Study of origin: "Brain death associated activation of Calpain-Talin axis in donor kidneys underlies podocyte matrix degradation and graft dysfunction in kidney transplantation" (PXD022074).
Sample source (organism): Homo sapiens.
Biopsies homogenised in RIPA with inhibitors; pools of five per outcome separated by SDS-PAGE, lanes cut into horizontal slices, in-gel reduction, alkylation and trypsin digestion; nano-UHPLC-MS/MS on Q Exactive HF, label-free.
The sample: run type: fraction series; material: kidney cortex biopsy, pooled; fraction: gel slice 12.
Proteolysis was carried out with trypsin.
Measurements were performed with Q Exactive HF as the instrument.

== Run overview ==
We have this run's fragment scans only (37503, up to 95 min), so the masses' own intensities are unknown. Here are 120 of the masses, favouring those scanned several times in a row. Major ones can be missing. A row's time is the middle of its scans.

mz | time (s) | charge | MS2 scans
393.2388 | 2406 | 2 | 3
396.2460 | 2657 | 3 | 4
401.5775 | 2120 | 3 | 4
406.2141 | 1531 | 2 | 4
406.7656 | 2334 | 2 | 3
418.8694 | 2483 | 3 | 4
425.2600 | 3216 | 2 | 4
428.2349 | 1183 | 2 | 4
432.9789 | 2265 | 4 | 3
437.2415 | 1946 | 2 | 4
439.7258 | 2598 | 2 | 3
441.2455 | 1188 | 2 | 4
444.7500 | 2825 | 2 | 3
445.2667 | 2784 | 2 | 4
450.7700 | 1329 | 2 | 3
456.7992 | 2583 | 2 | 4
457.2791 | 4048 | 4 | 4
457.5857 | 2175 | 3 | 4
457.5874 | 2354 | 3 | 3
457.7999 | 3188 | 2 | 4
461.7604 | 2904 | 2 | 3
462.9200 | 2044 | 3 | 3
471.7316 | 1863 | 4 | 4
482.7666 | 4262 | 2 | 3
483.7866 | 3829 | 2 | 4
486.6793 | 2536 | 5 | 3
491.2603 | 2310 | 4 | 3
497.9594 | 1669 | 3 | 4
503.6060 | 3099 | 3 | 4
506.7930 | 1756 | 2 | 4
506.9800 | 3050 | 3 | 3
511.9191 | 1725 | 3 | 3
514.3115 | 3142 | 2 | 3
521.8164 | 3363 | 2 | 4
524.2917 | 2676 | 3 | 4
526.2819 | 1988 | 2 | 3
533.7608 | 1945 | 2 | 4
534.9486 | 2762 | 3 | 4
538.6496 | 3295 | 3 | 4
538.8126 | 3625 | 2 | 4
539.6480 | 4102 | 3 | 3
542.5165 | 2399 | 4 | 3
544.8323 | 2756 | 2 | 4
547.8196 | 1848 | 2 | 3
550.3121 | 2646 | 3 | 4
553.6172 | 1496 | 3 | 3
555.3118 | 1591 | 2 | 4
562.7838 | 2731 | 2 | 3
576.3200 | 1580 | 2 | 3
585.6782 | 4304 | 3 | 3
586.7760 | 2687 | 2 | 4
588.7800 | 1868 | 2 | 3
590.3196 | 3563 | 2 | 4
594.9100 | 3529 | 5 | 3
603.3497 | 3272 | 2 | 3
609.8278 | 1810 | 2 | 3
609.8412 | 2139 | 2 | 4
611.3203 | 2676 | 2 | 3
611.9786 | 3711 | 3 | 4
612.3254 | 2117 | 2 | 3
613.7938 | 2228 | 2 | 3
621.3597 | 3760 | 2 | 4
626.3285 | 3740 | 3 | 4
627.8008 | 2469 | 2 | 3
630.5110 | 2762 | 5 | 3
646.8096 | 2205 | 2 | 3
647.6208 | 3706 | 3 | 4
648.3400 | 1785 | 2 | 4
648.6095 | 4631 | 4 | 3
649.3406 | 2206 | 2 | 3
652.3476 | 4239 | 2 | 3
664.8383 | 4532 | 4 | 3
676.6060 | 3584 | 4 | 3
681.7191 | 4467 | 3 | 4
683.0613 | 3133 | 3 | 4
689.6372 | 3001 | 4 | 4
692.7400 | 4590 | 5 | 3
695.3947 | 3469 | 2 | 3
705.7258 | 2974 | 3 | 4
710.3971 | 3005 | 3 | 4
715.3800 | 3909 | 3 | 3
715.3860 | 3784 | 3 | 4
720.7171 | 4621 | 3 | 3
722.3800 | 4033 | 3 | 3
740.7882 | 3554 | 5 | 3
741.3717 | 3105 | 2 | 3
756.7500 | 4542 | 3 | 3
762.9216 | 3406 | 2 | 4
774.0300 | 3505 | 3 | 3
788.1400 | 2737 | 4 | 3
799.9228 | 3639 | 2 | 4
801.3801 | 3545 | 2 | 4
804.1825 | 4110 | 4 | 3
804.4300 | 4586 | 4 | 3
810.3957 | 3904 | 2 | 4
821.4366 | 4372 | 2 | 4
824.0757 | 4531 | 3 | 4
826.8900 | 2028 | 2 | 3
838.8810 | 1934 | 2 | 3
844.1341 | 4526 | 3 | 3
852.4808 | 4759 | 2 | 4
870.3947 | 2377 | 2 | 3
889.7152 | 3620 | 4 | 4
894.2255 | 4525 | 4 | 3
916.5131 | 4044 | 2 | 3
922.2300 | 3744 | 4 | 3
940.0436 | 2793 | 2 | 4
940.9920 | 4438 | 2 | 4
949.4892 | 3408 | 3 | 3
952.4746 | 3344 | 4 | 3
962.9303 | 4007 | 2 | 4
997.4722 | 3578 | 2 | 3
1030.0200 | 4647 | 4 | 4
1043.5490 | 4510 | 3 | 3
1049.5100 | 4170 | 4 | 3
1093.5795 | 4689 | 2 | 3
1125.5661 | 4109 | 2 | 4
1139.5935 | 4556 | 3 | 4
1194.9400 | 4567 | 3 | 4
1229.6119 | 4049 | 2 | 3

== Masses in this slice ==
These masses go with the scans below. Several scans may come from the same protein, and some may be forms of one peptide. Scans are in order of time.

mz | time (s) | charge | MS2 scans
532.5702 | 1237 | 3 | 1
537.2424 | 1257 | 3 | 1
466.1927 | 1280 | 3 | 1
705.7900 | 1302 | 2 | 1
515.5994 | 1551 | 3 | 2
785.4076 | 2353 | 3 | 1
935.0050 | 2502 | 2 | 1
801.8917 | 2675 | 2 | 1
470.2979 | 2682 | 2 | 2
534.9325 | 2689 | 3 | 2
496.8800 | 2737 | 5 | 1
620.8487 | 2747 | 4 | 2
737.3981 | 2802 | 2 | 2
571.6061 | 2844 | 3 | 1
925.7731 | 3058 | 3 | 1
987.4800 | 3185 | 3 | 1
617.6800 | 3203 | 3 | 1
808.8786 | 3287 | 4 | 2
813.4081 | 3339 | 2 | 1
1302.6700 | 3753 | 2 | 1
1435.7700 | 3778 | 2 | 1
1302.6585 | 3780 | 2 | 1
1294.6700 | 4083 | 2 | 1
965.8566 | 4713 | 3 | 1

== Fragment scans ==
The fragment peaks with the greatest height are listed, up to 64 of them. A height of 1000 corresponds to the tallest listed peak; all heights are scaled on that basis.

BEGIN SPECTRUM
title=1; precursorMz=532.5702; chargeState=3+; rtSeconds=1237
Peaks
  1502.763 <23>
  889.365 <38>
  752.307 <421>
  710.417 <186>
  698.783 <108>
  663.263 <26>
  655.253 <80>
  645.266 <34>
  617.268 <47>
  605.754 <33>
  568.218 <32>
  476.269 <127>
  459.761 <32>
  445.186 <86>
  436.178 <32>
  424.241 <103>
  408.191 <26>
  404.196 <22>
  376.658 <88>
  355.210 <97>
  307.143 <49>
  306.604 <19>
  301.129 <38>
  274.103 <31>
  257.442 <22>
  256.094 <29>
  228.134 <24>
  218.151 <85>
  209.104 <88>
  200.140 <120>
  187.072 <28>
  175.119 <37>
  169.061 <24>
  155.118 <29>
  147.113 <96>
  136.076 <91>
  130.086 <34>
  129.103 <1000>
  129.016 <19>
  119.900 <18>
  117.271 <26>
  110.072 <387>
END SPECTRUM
Sequence: AKADSAYHPSC(+57.02)TC(+57.02)K
How sure: confident, 99%
Peaks accounted for:
110.07  imm(H)
129.10  y1-H2O
130.09  y1-NH3
136.08  imm(Y)
147.11  y1
187.07  internal AD
200.14  b2
256.09  internal ADS-H2O
274.10  internal ADS
301.13  internal YH
307.14  y2
376.66  y6(2+)
408.19  y3
436.18  y7-H2O(2+)
445.19  y7(2+)
568.22  y4
605.75  y10(2+)
655.25  y5
663.26  y11(2+)
698.78  y12(2+)
752.31  y6
889.37  y7

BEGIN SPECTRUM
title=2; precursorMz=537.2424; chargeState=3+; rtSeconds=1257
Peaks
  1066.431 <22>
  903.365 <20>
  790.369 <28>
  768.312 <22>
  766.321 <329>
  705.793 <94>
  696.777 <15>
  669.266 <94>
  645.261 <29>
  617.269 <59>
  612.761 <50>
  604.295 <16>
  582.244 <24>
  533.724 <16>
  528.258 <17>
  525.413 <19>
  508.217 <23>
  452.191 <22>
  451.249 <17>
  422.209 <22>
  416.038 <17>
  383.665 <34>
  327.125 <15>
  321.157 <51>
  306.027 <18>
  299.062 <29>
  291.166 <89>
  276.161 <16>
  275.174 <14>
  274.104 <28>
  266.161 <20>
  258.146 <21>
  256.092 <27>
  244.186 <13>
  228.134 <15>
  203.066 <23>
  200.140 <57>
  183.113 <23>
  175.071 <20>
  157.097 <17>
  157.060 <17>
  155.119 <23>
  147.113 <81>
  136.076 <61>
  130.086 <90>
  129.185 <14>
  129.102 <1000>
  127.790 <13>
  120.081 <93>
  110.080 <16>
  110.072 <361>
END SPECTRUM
Against scan 1, the neutral mass is about 14.02 Da heavier. Recurring here: that scan's b2 and y1. Shifted by that mass: scan 1's y2 to 321.16, y3 to 422.21, y4 to 582.24, y5 to 669.27, y6 to 766.32.
Sequence: AKADSAYHPSC(+57.02)TC(+71.04)K
How sure: probable, 90%
Peaks accounted for:
110.07  imm(H)
129.10  y1-H2O
130.09  y1-NH3
136.08  imm(Y)
147.11  y1
175.07  internal DS-CO
183.11  b2-NH3
200.14  b2
203.07  internal DS
256.09  internal ADS-H2O
274.10  internal ADS
321.16  y2
383.67  y6(2+)
422.21  y3
452.19  y7(2+)
533.72  y8(2+)
582.24  y4
612.76  y10(2+)
669.27  y5
696.78  y12-H2O(2+)
705.79  y12(2+)
766.32  y6
903.37  y7
1066.43  y8

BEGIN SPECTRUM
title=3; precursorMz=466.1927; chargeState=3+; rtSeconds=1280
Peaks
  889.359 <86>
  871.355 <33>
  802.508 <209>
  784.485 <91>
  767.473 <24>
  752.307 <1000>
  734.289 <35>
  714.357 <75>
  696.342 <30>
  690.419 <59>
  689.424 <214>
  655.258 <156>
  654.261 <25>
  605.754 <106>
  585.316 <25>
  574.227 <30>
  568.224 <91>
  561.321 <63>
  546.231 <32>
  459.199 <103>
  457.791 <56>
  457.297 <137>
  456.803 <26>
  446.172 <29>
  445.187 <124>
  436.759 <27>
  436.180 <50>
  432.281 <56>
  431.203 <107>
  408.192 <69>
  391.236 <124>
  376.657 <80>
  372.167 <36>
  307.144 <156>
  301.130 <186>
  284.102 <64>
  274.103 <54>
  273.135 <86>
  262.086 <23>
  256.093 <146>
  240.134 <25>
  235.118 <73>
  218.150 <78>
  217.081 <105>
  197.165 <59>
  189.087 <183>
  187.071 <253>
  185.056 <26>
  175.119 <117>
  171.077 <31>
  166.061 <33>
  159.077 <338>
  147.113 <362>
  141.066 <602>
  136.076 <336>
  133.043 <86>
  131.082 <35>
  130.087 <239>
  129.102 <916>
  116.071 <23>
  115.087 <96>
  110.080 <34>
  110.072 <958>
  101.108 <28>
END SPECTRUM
Against scan 1, this peptide measures about 199.13 Da lighter. Recurring here: that scan's y3, y4, y5, y6, y6(2+), y7, y7(2+) and y10(2+).
Sequence: ADSAYHPSC(+57.02)TC(+57.02)K
How sure: confident, 99%
Peaks accounted for:
101.11  imm(K)
110.07  imm(H)
129.10  y1-H2O
130.09  y1-NH3
133.04  imm(C(cam))
136.08  imm(Y)
147.11  y1
159.08  a2
187.07  b2
235.12  internal HP
256.09  b3-H2O
262.09  internal C(+57.02)T
273.14  internal YH-CO
274.10  b3
301.13  internal YH
307.14  y2
372.17  internal AYH
376.66  y6(2+)
408.19  y3
436.18  y7-H2O(2+)
445.19  y7(2+)
446.17  internal PSC(+57.02)T
459.20  internal SAYH
568.22  y4
605.75  y10(2+)
654.26  y11-H2O(2+)
655.26  y5
734.29  y6-H2O
752.31  y6
871.36  y7-H2O
889.36  y7
Likely also present: KLKETLAK, 2+, precursor 465.80. Ions: y2 218.15, y4 432.28, y5 561.32, y6 689.42, y7 802.51

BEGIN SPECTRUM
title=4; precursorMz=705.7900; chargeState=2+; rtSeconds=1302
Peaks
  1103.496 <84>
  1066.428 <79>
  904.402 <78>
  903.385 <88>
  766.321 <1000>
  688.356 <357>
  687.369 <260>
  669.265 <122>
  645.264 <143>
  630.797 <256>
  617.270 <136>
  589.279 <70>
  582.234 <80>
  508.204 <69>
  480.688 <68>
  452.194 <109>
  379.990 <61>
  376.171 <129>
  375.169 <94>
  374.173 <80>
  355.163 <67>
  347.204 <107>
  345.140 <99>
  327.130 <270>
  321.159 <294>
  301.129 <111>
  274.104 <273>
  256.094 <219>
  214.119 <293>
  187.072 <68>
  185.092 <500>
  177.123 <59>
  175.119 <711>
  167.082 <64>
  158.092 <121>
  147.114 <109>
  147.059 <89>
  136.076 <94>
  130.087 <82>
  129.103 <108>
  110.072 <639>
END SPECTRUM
Compared with scan 3, this peptide measures about 14.01 Da heavier. The peaks in common include that scan's b2, b3 and y1. Moved by the same mass: scan 3's y2 to 321.16, y4 to 582.23, y5 to 669.27, y6 to 766.32, y7 to 903.39.
Sequence: ADSAYHPSC(+57.02)TC(+71.04)K
How sure: probable, 90%
Peaks accounted for:
110.07  imm(H)
129.10  y1-H2O
130.09  y1-NH3
136.08  imm(Y)
147.11  y1
167.08  internal PS-H2O
185.09  internal PS
187.07  b2
256.09  b3-H2O
274.10  b3
301.13  internal YH
321.16  y2
327.13  b4-H2O
345.14  b4
452.19  y7(2+)
508.20  b5
582.23  y4
617.27  a6
645.26  b6
669.27  y5
766.32  y6
903.39  y7
1066.43  y8

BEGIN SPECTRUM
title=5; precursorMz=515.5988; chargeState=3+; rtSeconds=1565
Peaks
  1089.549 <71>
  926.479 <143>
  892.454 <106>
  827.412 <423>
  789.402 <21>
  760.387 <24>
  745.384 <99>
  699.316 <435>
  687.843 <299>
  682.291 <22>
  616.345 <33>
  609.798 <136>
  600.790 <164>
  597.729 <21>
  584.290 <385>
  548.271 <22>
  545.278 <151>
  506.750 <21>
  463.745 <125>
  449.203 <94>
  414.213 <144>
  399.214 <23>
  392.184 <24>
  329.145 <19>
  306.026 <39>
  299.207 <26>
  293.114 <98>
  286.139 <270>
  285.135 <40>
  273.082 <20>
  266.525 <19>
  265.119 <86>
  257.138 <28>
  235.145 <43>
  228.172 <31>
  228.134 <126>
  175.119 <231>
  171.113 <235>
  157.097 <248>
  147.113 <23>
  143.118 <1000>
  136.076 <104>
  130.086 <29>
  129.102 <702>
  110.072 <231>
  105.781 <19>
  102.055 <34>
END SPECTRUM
Sequence: AVGVEYVKN(+0.98)GQSHR
How sure: confident, 99%
Peaks accounted for:
102.06  imm(E)
110.07  imm(H)
129.10  internal VG-CO
136.08  imm(Y)
143.12  a2
157.10  internal VG
171.11  b2
175.12  y1
228.13  b3
228.17  internal VK
265.12  internal EY-CO
286.14  internal GVE
293.11  internal EY
392.18  internal VEY
399.21  y3
414.21  y7(2+)
449.20  internal GVEY
463.75  y8(2+)
545.28  y9(2+)
584.29  y5
600.79  y10-H2O(2+)
609.80  y10(2+)
682.29  y6-NH3
687.84  y12(2+)
699.32  y6
827.41  y7
926.48  y8
1089.55  y9

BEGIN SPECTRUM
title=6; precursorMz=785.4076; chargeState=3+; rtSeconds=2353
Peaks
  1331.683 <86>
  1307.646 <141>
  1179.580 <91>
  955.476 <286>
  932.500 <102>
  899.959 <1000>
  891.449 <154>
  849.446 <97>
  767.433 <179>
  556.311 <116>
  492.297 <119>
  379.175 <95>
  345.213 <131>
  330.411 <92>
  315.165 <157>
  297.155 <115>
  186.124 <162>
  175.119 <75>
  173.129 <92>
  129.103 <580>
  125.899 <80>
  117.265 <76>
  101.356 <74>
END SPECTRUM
Sequence: GKELQPGSHIQSDKEIDAFVR
How sure: probable, 90%
Peaks accounted for:
175.12  y1
186.12  b2
297.16  b3-H2O
315.17  b3
379.18  internal PGSH
492.30  y4
556.31  b5
849.45  y7
891.45  y16-NH3(2+)
899.96  y16(2+)
955.48  y17-NH3(2+)
1179.58  y10
1307.65  y11

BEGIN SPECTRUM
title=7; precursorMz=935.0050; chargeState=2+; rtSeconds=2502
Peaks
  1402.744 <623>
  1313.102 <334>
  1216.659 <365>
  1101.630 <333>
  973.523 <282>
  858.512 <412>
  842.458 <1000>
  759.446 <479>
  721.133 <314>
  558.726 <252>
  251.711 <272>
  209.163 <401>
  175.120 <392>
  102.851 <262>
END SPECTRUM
Sequence: GQPALWDKDVPVYKPR
How sure: probable, 90%
Peaks accounted for:
175.12  y1
759.45  y6
842.46  y14(2+)
858.51  y7
1101.63  y9
1216.66  y10
1402.74  y11

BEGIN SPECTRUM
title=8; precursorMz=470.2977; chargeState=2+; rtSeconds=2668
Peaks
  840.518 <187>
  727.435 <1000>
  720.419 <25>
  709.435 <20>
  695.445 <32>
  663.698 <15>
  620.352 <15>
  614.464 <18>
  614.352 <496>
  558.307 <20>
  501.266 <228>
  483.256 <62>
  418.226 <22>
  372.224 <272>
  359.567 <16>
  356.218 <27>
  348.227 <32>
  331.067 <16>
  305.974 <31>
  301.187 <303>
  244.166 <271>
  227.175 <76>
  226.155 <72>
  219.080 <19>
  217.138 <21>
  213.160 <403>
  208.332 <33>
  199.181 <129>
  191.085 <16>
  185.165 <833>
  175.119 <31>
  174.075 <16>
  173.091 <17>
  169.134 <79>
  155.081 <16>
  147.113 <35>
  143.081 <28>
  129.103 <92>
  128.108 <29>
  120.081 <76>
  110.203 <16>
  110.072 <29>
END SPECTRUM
Sequence: VLLLEAGPK
How sure: confident, 99%
Peaks accounted for:
129.10  y1-H2O
147.11  y1
155.08  internal GP
185.17  a2
199.18  internal LL-CO
213.16  b2
226.16  y2-H2O
227.18  internal LL
244.17  y2
301.19  y3
356.22  internal LLE
372.22  y4
483.26  y5-H2O
501.27  y5
614.35  y6
727.44  y7
840.52  y8

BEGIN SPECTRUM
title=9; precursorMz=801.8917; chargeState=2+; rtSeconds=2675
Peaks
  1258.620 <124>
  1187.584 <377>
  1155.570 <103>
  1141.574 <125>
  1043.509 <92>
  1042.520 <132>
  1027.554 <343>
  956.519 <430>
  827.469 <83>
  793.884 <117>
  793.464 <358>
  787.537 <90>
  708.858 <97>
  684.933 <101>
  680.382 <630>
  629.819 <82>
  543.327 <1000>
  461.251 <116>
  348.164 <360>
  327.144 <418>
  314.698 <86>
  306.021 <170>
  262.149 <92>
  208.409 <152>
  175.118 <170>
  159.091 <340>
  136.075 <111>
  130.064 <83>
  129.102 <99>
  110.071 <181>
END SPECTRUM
Sequence: WSAAC(+57.02)AYLHPALSR
How sure: probable, 90%
Peaks accounted for:
110.07  imm(H)
136.08  imm(Y)
159.09  imm(W)
175.12  y1
262.15  y2
327.14  b3-H2O
543.33  y5
629.82  y11(2+)
680.38  y6
708.86  y13(2+)
793.46  y7
956.52  y8
1027.55  y9
1187.58  y10
1258.62  y11

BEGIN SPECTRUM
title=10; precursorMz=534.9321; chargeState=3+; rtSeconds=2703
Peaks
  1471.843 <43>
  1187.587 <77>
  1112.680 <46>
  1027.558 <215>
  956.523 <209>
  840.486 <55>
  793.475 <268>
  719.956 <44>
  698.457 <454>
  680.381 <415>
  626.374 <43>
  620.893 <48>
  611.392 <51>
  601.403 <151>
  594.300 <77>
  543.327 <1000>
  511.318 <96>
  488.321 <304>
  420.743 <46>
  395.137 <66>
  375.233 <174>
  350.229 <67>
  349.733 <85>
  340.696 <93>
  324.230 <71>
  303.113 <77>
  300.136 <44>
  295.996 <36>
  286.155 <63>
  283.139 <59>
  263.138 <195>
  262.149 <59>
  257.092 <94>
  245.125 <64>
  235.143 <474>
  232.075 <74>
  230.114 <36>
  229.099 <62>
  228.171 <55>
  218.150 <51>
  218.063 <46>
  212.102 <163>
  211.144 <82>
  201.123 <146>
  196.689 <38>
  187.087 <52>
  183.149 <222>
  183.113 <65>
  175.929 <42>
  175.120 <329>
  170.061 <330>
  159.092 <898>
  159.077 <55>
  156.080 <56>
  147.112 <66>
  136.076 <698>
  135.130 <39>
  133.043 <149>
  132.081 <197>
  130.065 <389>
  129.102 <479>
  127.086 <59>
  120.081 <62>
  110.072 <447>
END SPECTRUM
The same neutral mass as scan 9, at another charge and at about the same time. Shared peaks include that scan's y1, y2, y5, y6, y7, y8, y9 and y10.
Sequence: WSAAC(+57.02)AYLHPALSR
How sure: confident, 99%
Peaks accounted for:
110.07  imm(H)
133.04  imm(C(cam))
136.08  imm(Y)
159.08  internal SA
159.09  imm(W)
175.12  y1
183.11  internal LS-H2O
201.12  internal LS
212.10  internal SAA-H2O
230.11  internal SAA
232.08  internal AC(+57.02)
245.13  y2-NH3
262.15  y2
303.11  internal AAC(+57.02)
340.70  y6(2+)
375.23  y3
395.14  internal C(+57.02)AY
543.33  y5
594.30  y10(2+)
680.38  y6
793.48  y7
956.52  y8
1027.56  y9
1187.59  y10

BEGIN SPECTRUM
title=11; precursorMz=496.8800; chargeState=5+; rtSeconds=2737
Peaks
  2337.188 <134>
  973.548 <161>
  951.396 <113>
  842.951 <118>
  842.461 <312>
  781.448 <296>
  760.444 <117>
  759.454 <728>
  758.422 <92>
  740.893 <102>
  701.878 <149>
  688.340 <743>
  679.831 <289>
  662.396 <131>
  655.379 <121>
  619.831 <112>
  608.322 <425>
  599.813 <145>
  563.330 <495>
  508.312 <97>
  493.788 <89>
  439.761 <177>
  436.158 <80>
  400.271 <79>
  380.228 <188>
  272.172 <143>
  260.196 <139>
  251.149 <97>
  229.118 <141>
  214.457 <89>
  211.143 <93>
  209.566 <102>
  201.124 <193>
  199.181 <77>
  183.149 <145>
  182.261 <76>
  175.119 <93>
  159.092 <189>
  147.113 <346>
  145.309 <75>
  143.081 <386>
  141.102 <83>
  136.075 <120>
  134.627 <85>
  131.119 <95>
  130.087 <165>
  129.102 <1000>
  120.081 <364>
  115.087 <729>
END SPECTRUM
Relative to scan 7, this peptide measures about 611.37 Da heavier. Recurring here: that scan's y1, y6 and y14(2+).
Sequence: AADIIKGQPALWDKDVPVYKPR
How sure: confident, 99%
Peaks accounted for:
115.09  a2
136.08  imm(Y)
143.08  b2
159.09  imm(W)
175.12  y1
272.17  y2
380.23  y6(2+)
400.27  y3
563.33  y4
662.40  y5
701.88  y11(2+)
758.42  y12(2+)
759.45  y6
842.46  y14(2+)
973.55  y8

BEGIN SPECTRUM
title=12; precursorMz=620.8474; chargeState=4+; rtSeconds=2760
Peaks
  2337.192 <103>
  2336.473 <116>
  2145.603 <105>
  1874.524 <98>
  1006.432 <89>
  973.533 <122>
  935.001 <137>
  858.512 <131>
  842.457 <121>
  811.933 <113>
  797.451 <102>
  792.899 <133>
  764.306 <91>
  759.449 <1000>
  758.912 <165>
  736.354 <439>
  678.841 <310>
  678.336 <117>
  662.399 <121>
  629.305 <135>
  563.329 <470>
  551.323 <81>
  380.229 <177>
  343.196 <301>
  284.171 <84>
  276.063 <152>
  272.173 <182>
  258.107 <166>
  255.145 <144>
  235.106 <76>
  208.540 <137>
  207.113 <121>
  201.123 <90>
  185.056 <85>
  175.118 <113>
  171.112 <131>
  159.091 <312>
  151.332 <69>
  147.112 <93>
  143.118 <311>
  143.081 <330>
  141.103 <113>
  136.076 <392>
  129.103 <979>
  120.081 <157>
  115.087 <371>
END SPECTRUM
Same neutral mass as scan 11, in a different charge state and at about the same time. The peaks in common include that scan's y1, y2, y4, y5, y6, y6(2+), y8 and y14(2+).
Sequence: AADIIKGQPALWDKDVPVYKPR
How sure: confident, 99%
Peaks accounted for:
115.09  a2
136.08  imm(Y)
143.08  b2
159.09  imm(W)
175.12  y1
255.15  y2-NH3
258.11  b3
272.17  y2
343.20  internal KDV
380.23  y6(2+)
551.32  y9(2+)
563.33  y4
662.40  y5
759.45  y6
797.45  b8
811.93  b15(2+)
842.46  y14(2+)
858.51  y7
935.00  y16(2+)
973.53  y8

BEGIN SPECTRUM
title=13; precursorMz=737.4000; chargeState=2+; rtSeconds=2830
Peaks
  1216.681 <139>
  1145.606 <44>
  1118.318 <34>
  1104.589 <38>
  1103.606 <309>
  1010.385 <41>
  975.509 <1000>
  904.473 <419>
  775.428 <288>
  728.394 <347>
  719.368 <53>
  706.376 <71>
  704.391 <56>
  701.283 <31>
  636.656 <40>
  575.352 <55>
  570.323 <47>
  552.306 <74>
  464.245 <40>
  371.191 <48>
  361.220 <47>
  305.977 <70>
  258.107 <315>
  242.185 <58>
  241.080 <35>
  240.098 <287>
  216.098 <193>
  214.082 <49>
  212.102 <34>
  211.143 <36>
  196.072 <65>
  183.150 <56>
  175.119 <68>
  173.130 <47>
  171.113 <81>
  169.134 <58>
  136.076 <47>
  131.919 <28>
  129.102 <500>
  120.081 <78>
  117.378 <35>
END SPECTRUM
Sequence: (+42.01)-TNLKAEAETLVSR
How sure: probable, 85%
Peaks accounted for:
175.12  y1
240.10  b2-H2O
241.08  b2-NH3
242.19  internal LK
258.11  b2
361.22  y3
371.19  b3
552.31  y10(2+)
570.32  b5
575.35  y5
704.39  y6
728.39  prec-H2O(2+)
775.43  y7
904.47  y8
975.51  y9
1103.61  y10
1216.68  y11

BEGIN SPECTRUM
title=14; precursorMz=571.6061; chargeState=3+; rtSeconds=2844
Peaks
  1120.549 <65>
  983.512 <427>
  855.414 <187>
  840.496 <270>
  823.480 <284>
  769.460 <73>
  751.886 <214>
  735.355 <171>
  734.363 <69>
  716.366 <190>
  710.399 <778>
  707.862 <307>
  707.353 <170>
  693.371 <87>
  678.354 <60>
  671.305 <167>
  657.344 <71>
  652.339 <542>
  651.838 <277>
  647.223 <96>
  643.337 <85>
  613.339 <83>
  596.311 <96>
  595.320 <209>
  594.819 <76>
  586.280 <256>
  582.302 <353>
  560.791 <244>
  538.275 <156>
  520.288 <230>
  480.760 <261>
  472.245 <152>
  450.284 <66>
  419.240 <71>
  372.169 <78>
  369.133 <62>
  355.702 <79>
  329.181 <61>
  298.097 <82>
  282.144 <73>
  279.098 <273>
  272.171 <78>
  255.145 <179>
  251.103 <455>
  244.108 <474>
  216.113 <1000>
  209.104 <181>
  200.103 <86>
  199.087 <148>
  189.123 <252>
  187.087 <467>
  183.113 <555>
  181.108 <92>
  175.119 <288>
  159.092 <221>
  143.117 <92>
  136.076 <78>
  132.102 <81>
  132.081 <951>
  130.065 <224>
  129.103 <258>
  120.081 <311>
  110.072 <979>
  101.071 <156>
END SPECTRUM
Sequence: GWDYAHC(+57.02)LPYFRK
How sure: confident, 99%
Peaks accounted for:
110.07  imm(H)
120.08  imm(F)
129.10  y1-H2O
136.08  imm(Y)
159.09  imm(W)
216.11  a2
244.11  b2
355.70  y5(2+)
369.13  internal AHC(+57.02)
372.17  internal YAH
450.28  y3
560.79  y8(2+)
596.31  y9(2+)
613.34  y4
693.37  y5-NH3
710.40  y5
735.36  y11(2+)
823.48  y6
983.51  y7

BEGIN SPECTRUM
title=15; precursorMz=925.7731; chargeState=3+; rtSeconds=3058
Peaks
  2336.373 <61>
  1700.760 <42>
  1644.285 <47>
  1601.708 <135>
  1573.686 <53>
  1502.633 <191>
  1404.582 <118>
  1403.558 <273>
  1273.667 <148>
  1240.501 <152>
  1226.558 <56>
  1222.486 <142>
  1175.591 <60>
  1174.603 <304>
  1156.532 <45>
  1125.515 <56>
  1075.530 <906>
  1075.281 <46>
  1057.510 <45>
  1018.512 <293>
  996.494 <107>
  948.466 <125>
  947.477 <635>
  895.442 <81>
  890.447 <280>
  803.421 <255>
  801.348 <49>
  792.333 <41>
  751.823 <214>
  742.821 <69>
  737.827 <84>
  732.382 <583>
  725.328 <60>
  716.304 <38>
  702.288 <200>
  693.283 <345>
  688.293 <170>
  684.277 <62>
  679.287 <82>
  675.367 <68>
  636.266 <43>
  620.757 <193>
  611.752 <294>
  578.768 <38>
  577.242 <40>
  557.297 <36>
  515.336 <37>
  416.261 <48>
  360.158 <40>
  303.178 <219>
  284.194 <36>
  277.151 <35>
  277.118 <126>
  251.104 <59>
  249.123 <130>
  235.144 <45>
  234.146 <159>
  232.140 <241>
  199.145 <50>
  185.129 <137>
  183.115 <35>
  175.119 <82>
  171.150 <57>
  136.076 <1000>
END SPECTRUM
Sequence: ASAGSESRDEYSYVVVGAGSAGC(+57.02)VLAGR
How sure: confident, 99%
Peaks accounted for:
136.08  imm(Y)
171.15  internal VV-CO
175.12  y1
185.13  internal LA
199.15  internal VV
232.14  y2
251.10  internal YS
303.18  y3
416.26  y4
515.34  y5
577.24  b11(2+)
611.75  b12-H2O(2+)
620.76  b12(2+)
675.37  y6
693.28  b13-H2O(2+)
702.29  b13(2+)
732.38  y7
742.82  b14-H2O(2+)
751.82  b14(2+)
801.35  b15(2+)
803.42  y8
890.45  y9
947.48  y10
1018.51  y11
1057.51  y12-H2O
1075.53  y12
1174.60  y13
1222.49  b12-H2O
1240.50  b12
1273.67  y14
1403.56  b13
1502.63  b14
1601.71  b15
1700.76  b16

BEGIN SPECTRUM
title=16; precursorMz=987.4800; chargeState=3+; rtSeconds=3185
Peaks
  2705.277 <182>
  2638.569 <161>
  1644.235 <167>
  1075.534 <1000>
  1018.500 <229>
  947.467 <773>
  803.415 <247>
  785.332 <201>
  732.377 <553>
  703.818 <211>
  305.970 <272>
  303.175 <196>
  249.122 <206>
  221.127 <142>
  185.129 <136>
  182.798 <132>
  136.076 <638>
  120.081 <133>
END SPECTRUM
Sequence: ALASAGSESRDEYSYVVVGAGSAGC(+57.02)VLAGR isolated at M+1
How sure: possible, 60%
Peaks accounted for:
136.08  imm(Y)
185.13  b2
303.18  y3
732.38  y7
785.33  b15-H2O(2+)
803.42  y8
947.47  y10
1018.50  y11
1075.53  y12

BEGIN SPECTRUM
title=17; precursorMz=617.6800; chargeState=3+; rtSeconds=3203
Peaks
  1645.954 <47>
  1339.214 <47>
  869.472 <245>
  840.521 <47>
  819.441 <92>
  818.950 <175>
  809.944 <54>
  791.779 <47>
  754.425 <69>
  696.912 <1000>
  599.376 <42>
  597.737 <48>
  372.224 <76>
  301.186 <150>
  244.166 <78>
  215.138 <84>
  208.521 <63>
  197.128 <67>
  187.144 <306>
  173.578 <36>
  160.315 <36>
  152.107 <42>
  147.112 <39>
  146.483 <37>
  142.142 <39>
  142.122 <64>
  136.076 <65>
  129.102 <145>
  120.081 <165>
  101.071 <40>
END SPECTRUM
Compared with scan 8, the neutral mass is about 911.44 Da heavier. Recurring here: that scan's y1, y2, y3, y4 and y8.
Sequence: LTEDPAERVLLLEAGPK
How sure: confident, 99%
Peaks accounted for:
129.10  y1-H2O
147.11  y1
187.14  a2
197.13  b2-H2O
215.14  b2
244.17  y2
301.19  y3
372.22  y4
696.91  y13(2+)
754.43  y14(2+)
809.94  y15-H2O(2+)
818.95  y15(2+)
840.52  y8
869.47  y16(2+)

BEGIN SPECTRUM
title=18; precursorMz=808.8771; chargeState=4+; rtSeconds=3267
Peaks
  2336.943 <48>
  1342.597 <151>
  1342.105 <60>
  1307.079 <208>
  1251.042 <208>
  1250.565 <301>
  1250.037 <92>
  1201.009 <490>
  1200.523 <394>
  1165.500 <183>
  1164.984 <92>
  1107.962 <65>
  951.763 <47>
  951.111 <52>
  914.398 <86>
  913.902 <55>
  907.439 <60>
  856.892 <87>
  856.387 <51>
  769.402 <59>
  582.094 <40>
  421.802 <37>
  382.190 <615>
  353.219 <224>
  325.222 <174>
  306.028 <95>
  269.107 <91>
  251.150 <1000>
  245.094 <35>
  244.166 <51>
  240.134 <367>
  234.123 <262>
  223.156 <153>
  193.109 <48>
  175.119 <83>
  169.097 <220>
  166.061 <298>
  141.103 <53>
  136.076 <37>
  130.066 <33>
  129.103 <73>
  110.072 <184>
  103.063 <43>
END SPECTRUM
Sequence: IHMPAALVANLC(+57.02)DDRYNWC(+57.02)YHTEVQR
How sure: probable, 90%
Peaks accounted for:
110.07  imm(H)
136.08  imm(Y)
141.10  internal PA-CO
169.10  internal PA
175.12  y1
223.16  a2
240.13  internal PAA
251.15  b2
269.11  internal HM
353.22  internal PAAL
382.19  b3
769.40  y6
856.39  y12(2+)
856.89  y12(2+) isotope
913.90  y13(2+)
914.40  y13(2+) isotope
951.11  y23(3+)
1107.96  y16(2+)
1164.98  y17(2+)
1200.52  y18(2+)
1250.04  y19(2+)
1342.11  y21(2+)
1342.60  b22-H2O(2+)

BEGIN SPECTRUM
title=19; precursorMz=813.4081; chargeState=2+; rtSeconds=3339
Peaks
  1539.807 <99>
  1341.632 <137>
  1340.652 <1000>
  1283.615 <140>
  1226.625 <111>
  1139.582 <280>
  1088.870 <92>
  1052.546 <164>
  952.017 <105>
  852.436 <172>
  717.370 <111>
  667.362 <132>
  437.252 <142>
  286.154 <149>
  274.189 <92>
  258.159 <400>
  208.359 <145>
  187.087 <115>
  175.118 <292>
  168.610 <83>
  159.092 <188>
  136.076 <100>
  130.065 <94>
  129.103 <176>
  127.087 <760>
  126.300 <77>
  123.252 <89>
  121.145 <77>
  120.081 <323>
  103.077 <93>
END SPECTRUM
Sequence: VWGGSSSLNAMVYVR
How sure: confident, 99%
Peaks accounted for:
136.08  imm(Y)
159.09  imm(W)
175.12  y1
258.16  a2
274.19  y2
286.15  b2
437.25  y3
667.36  y5
852.44  y7
1052.55  y9
1139.58  y10
1226.63  y11
1340.65  y13

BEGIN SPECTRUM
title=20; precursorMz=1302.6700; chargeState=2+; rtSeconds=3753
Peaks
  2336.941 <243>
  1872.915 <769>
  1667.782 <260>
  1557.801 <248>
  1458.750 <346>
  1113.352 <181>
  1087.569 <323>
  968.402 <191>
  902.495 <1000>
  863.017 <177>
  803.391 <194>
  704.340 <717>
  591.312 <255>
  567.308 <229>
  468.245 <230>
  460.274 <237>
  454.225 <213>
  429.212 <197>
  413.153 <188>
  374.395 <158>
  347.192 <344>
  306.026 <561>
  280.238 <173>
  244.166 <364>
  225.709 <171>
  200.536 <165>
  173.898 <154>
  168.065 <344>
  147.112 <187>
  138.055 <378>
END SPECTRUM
Sequence: VVDASIM(+15.99)PSMVSGNLNAPTIMIAEK
How sure: probable, 85%
Peaks accounted for:
147.11  y1
347.19  y3
454.23  b5-H2O
460.27  y4
567.31  b6-H2O
591.31  y5
902.50  y8
1087.57  y10
1458.75  y14
1557.80  y15
1872.92  y18

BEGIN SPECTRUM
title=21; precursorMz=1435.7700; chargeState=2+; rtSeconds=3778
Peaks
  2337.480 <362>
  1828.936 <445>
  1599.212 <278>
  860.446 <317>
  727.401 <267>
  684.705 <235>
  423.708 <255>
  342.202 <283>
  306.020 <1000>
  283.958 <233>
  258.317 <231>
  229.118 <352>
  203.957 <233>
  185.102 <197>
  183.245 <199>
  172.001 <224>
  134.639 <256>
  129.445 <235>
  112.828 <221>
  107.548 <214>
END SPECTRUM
Sequence: EVILSGGAINSPQLLM(+15.99)LSGIGNADDLKK isolated at M+1
How sure: possible, 45%
Not ruled out: EVILSGGAIN(+0.98)SPQLLM(+15.99)LSGIGNADDLKK, unlikely, 10%
The extra dalton could be deamidation or an isotope peak.
Peaks accounted for under the best match:
229.12  b2
342.20  b3
727.40  b8
860.45  y8

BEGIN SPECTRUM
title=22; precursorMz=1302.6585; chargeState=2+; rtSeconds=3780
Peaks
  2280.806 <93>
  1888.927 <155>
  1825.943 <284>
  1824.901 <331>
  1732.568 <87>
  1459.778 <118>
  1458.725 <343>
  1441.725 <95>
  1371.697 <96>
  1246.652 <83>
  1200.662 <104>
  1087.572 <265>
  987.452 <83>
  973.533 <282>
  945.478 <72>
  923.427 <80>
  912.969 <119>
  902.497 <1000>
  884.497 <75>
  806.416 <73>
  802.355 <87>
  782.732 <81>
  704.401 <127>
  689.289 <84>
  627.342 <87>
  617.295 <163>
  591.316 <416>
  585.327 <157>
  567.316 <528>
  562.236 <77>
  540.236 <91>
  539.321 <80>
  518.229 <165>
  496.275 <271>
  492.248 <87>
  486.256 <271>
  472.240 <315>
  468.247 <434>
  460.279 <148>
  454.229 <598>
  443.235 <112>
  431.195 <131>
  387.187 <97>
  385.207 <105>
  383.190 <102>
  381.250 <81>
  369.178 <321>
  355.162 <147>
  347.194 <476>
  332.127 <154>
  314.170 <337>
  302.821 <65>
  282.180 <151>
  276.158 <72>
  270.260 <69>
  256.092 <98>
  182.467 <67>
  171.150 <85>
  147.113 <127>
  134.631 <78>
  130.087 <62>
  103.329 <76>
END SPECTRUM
The same precursor as scan 20 and at about the same time. A modification may sit on another residue here, which would move the fragments between the two sites. Shared peaks include scan 20's y1, y3, y4, y5, y8 and y10.
Sequence: VVDASIMPSM(+15.99)VSGNLNAPTIMIAEK
How sure: confident, 98%
Peaks accounted for:
130.09  y1-NH3
147.11  y1
171.15  a2
276.16  y2
314.17  b3
332.13  internal PSM(+15.99)
347.19  y3
385.21  b4
387.19  internal DASI
431.20  internal PSM(+15.99)V
443.24  internal PTIM
454.23  b5-H2O
460.28  y4
472.24  b5
518.23  internal PSM(+15.99)VS
567.32  b6-H2O
585.33  b6
591.32  y5
704.40  y6
884.50  y8-H2O
902.50  y8
973.53  y9
1087.57  y10
1200.66  y11
1441.73  y14-NH3
1888.93  y18

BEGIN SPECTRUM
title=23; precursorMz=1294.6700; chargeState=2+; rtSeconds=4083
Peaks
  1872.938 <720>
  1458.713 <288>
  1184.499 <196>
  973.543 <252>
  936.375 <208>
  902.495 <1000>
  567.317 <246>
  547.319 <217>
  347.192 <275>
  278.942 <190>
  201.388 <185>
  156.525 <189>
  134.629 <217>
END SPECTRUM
Relative to scan 22, the neutral mass is about 15.98 Da lighter. Recurring here: scan 22's y3, y8 and y9. Moved by the same mass: that scan's y18 to 1872.94.
Sequence: VVDASIMPSMVSGNLNAPTIMIAEK
How sure: possible, 60%
Peaks accounted for:
347.19  y3
567.32  b6-H2O
902.50  y8
973.54  y9
1872.94  y18

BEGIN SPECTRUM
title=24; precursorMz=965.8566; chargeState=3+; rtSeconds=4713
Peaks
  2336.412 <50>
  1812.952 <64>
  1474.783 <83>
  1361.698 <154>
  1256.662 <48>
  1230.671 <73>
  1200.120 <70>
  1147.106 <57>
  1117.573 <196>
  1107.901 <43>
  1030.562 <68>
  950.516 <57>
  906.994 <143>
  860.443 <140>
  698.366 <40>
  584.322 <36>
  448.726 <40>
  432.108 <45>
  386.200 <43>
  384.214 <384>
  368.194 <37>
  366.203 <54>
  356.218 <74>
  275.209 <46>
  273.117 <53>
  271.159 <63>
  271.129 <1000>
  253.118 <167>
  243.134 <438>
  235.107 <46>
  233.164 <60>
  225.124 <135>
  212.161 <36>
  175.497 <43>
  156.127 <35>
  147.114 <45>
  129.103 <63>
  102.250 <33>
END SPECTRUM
Sequence: (+42.01)-EVILSGGAINSPQLLMLSGIGNADDLKK
How sure: probable, 85%
Peaks accounted for:
129.10  y1-H2O
147.11  y1
243.13  a2
253.12  b2-H2O
271.13  b2
273.12  internal SGGA
275.21  y2
356.22  a3
366.20  b3-H2O
384.21  b3
386.20  internal AINS
584.32  b5
698.37  b7
860.44  y8
906.99  y17(2+)
950.52  y18(2+)
1030.56  y10
1117.57  y11
1200.12  y24(2+)
1230.67  y12
1256.66  y25(2+)
1361.70  y13
1474.78  y14

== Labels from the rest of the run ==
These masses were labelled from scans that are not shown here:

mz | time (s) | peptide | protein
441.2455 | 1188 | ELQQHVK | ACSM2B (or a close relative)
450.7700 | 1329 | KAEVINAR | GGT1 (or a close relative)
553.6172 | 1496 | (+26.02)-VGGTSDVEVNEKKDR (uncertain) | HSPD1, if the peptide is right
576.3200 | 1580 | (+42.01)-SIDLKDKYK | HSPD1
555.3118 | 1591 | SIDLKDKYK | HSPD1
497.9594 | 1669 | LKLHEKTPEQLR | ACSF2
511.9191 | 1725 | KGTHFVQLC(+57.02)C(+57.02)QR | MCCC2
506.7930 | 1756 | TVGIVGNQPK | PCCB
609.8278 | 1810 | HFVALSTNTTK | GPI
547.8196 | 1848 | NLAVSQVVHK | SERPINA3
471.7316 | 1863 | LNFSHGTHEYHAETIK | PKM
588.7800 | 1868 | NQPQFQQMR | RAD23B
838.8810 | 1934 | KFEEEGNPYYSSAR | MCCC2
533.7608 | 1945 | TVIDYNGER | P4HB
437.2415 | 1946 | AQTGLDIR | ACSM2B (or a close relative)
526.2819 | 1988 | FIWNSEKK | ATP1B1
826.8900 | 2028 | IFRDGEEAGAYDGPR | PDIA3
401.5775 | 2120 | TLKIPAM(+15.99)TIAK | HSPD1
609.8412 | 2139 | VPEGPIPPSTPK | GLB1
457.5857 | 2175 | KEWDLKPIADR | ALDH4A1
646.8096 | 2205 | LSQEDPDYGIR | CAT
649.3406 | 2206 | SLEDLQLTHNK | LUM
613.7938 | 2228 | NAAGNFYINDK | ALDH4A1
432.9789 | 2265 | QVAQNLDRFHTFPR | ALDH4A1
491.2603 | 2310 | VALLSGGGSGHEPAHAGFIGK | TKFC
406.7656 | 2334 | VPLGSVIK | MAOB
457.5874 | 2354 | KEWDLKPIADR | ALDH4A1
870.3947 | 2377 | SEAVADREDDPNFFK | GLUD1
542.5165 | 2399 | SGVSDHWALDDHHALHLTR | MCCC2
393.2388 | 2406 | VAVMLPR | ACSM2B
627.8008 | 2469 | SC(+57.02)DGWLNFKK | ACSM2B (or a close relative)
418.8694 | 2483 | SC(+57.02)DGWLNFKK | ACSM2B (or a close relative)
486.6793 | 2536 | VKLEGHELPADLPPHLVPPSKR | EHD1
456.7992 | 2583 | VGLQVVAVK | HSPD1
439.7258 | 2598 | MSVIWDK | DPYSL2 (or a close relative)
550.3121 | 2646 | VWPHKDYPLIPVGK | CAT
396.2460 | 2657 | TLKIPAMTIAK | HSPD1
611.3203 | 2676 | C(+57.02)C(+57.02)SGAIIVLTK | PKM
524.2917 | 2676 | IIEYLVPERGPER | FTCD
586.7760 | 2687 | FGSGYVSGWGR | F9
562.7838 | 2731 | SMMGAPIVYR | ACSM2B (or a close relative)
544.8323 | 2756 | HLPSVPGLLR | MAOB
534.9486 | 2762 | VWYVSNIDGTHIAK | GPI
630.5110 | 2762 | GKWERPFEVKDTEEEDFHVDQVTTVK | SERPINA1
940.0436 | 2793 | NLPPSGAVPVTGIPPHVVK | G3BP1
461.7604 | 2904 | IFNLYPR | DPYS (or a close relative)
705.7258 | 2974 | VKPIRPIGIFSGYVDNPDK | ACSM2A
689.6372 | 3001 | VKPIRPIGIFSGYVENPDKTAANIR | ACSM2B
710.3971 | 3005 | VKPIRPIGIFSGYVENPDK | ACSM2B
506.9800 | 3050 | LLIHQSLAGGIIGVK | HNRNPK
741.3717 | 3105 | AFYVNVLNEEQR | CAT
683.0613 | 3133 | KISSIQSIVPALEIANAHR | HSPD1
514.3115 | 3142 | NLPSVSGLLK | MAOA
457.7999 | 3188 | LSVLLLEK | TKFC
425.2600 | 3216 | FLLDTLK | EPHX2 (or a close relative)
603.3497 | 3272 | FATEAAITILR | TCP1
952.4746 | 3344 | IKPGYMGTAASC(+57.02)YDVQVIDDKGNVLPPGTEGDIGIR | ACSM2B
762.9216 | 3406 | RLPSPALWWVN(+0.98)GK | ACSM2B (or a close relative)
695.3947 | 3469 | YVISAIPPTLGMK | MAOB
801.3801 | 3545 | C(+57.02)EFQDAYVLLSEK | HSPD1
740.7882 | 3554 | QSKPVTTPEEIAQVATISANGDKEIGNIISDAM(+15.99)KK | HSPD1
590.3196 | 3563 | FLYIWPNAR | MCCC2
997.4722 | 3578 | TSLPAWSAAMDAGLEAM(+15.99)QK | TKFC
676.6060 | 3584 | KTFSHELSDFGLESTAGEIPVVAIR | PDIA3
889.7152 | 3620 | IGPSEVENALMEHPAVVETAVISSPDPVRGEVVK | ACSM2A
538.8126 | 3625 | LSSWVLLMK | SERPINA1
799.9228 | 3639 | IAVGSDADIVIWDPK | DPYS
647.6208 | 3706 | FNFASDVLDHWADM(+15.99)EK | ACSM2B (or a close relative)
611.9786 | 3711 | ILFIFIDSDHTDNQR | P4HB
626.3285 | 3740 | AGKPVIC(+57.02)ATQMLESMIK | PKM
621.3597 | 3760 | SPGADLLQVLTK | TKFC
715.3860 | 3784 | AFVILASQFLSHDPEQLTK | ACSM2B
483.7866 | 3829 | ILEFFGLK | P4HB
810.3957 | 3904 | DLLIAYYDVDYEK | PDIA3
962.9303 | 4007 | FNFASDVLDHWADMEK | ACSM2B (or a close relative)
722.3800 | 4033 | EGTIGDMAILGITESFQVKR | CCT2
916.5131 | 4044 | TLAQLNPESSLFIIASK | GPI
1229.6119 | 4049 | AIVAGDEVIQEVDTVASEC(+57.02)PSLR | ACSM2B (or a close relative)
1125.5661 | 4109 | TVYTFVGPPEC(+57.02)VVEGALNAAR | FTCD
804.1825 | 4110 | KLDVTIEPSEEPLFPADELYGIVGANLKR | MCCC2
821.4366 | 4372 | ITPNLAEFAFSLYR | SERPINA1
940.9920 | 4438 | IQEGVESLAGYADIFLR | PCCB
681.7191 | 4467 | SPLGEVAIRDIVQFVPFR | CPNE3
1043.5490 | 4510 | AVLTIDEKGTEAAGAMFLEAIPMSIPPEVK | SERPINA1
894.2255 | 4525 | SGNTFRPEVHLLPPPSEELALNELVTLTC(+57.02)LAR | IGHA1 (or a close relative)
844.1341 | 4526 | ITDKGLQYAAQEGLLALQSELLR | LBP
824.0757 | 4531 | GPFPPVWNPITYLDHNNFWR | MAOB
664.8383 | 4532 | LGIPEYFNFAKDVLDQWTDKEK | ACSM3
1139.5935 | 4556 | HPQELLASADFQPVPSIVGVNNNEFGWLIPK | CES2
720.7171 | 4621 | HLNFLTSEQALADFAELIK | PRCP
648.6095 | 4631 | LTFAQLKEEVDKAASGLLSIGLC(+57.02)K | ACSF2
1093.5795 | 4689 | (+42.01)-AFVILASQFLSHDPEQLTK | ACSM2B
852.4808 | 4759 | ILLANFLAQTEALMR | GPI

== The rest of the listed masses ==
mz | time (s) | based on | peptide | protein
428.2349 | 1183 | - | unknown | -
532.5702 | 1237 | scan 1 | AKADSAYHPSC(+57.02)TC(+57.02)K | CHDH
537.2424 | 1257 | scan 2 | AKADSAYHPSC(+57.02)TC(+71.04)K | CHDH
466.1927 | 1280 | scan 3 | ADSAYHPSC(+57.02)TC(+57.02)K | CHDH
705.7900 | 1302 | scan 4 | ADSAYHPSC(+57.02)TC(+71.04)K | CHDH
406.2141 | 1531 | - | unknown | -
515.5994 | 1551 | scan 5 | AVGVEYVKN(+0.98)GQSHR | CHDH
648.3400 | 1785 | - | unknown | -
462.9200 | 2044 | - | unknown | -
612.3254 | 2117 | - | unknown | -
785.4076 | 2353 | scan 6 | GKELQPGSHIQSDKEIDAFVR | CHDH
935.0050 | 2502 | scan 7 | GQPALWDKDVPVYKPR | CHDH
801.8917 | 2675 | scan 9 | WSAAC(+57.02)AYLHPALSR | CHDH
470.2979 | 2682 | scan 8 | VLLLEAGPK | CHDH
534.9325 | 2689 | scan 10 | WSAAC(+57.02)AYLHPALSR | CHDH
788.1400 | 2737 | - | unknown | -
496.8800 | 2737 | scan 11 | AADIIKGQPALWDKDVPVYKPR | CHDH
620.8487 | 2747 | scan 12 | AADIIKGQPALWDKDVPVYKPR | CHDH
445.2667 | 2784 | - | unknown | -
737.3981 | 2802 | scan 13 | (+42.01)-TNLKAEAETLVSR | CHDH
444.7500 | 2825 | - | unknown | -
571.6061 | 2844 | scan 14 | GWDYAHC(+57.02)LPYFRK | CHDH
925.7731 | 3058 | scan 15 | ASAGSESRDEYSYVVVGAGSAGC(+57.02)VLAGR | CHDH
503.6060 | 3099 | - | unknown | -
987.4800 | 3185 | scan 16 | ALASAGSESRDEYSYVVVGAGSAGC(+57.02)VLAGR isolated at M+1 (uncertain) | CHDH, if the peptide is right
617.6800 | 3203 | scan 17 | LTEDPAERVLLLEAGPK | CHDH
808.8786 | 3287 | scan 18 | IHMPAALVANLC(+57.02)DDRYNWC(+57.02)YHTEVQR | CHDH
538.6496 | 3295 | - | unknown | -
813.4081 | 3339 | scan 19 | VWGGSSSLNAMVYVR | CHDH
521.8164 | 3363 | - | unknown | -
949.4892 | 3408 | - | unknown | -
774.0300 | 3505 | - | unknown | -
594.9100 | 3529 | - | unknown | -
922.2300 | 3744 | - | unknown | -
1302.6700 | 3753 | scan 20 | VVDASIM(+15.99)PSMVSGNLNAPTIMIAEK | CHDH
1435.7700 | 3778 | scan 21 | EVILSGGAINSPQLLM(+15.99)LSGIGNADDLKK isolated at M+1 (only a guess) | CHDH, if the peptide is right
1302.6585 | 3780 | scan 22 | VVDASIMPSM(+15.99)VSGNLNAPTIMIAEK | CHDH
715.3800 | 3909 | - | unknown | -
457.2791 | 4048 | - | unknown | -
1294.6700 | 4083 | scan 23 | VVDASIMPSMVSGNLNAPTIMIAEK (uncertain) | CHDH, if the peptide is right
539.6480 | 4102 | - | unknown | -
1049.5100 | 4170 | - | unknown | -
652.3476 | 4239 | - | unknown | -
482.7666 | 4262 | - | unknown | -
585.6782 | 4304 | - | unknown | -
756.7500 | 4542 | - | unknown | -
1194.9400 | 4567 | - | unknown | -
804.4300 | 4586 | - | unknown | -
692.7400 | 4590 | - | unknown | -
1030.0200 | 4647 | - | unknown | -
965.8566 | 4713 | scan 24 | (+42.01)-EVILSGGAINSPQLLMLSGIGNADDLKK | CHDH

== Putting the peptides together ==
- Scans 1, 2, 3, 4, 5, 6, 7, 8, 9, 10, 11, 12, 13, 14, 15, 17, 18, 19, 20, 22 and 24: 16 peptides of Choline dehydrogenase, mitochondrial (CHDH, Q8NE62). These scans cover residues 31-75, 88-113, 127-141, 157-169, 238-264, 272-285, 291-318, 483-517 and 542-588 of its 594 residues. Scans 16, 21 and 23 may belong here too.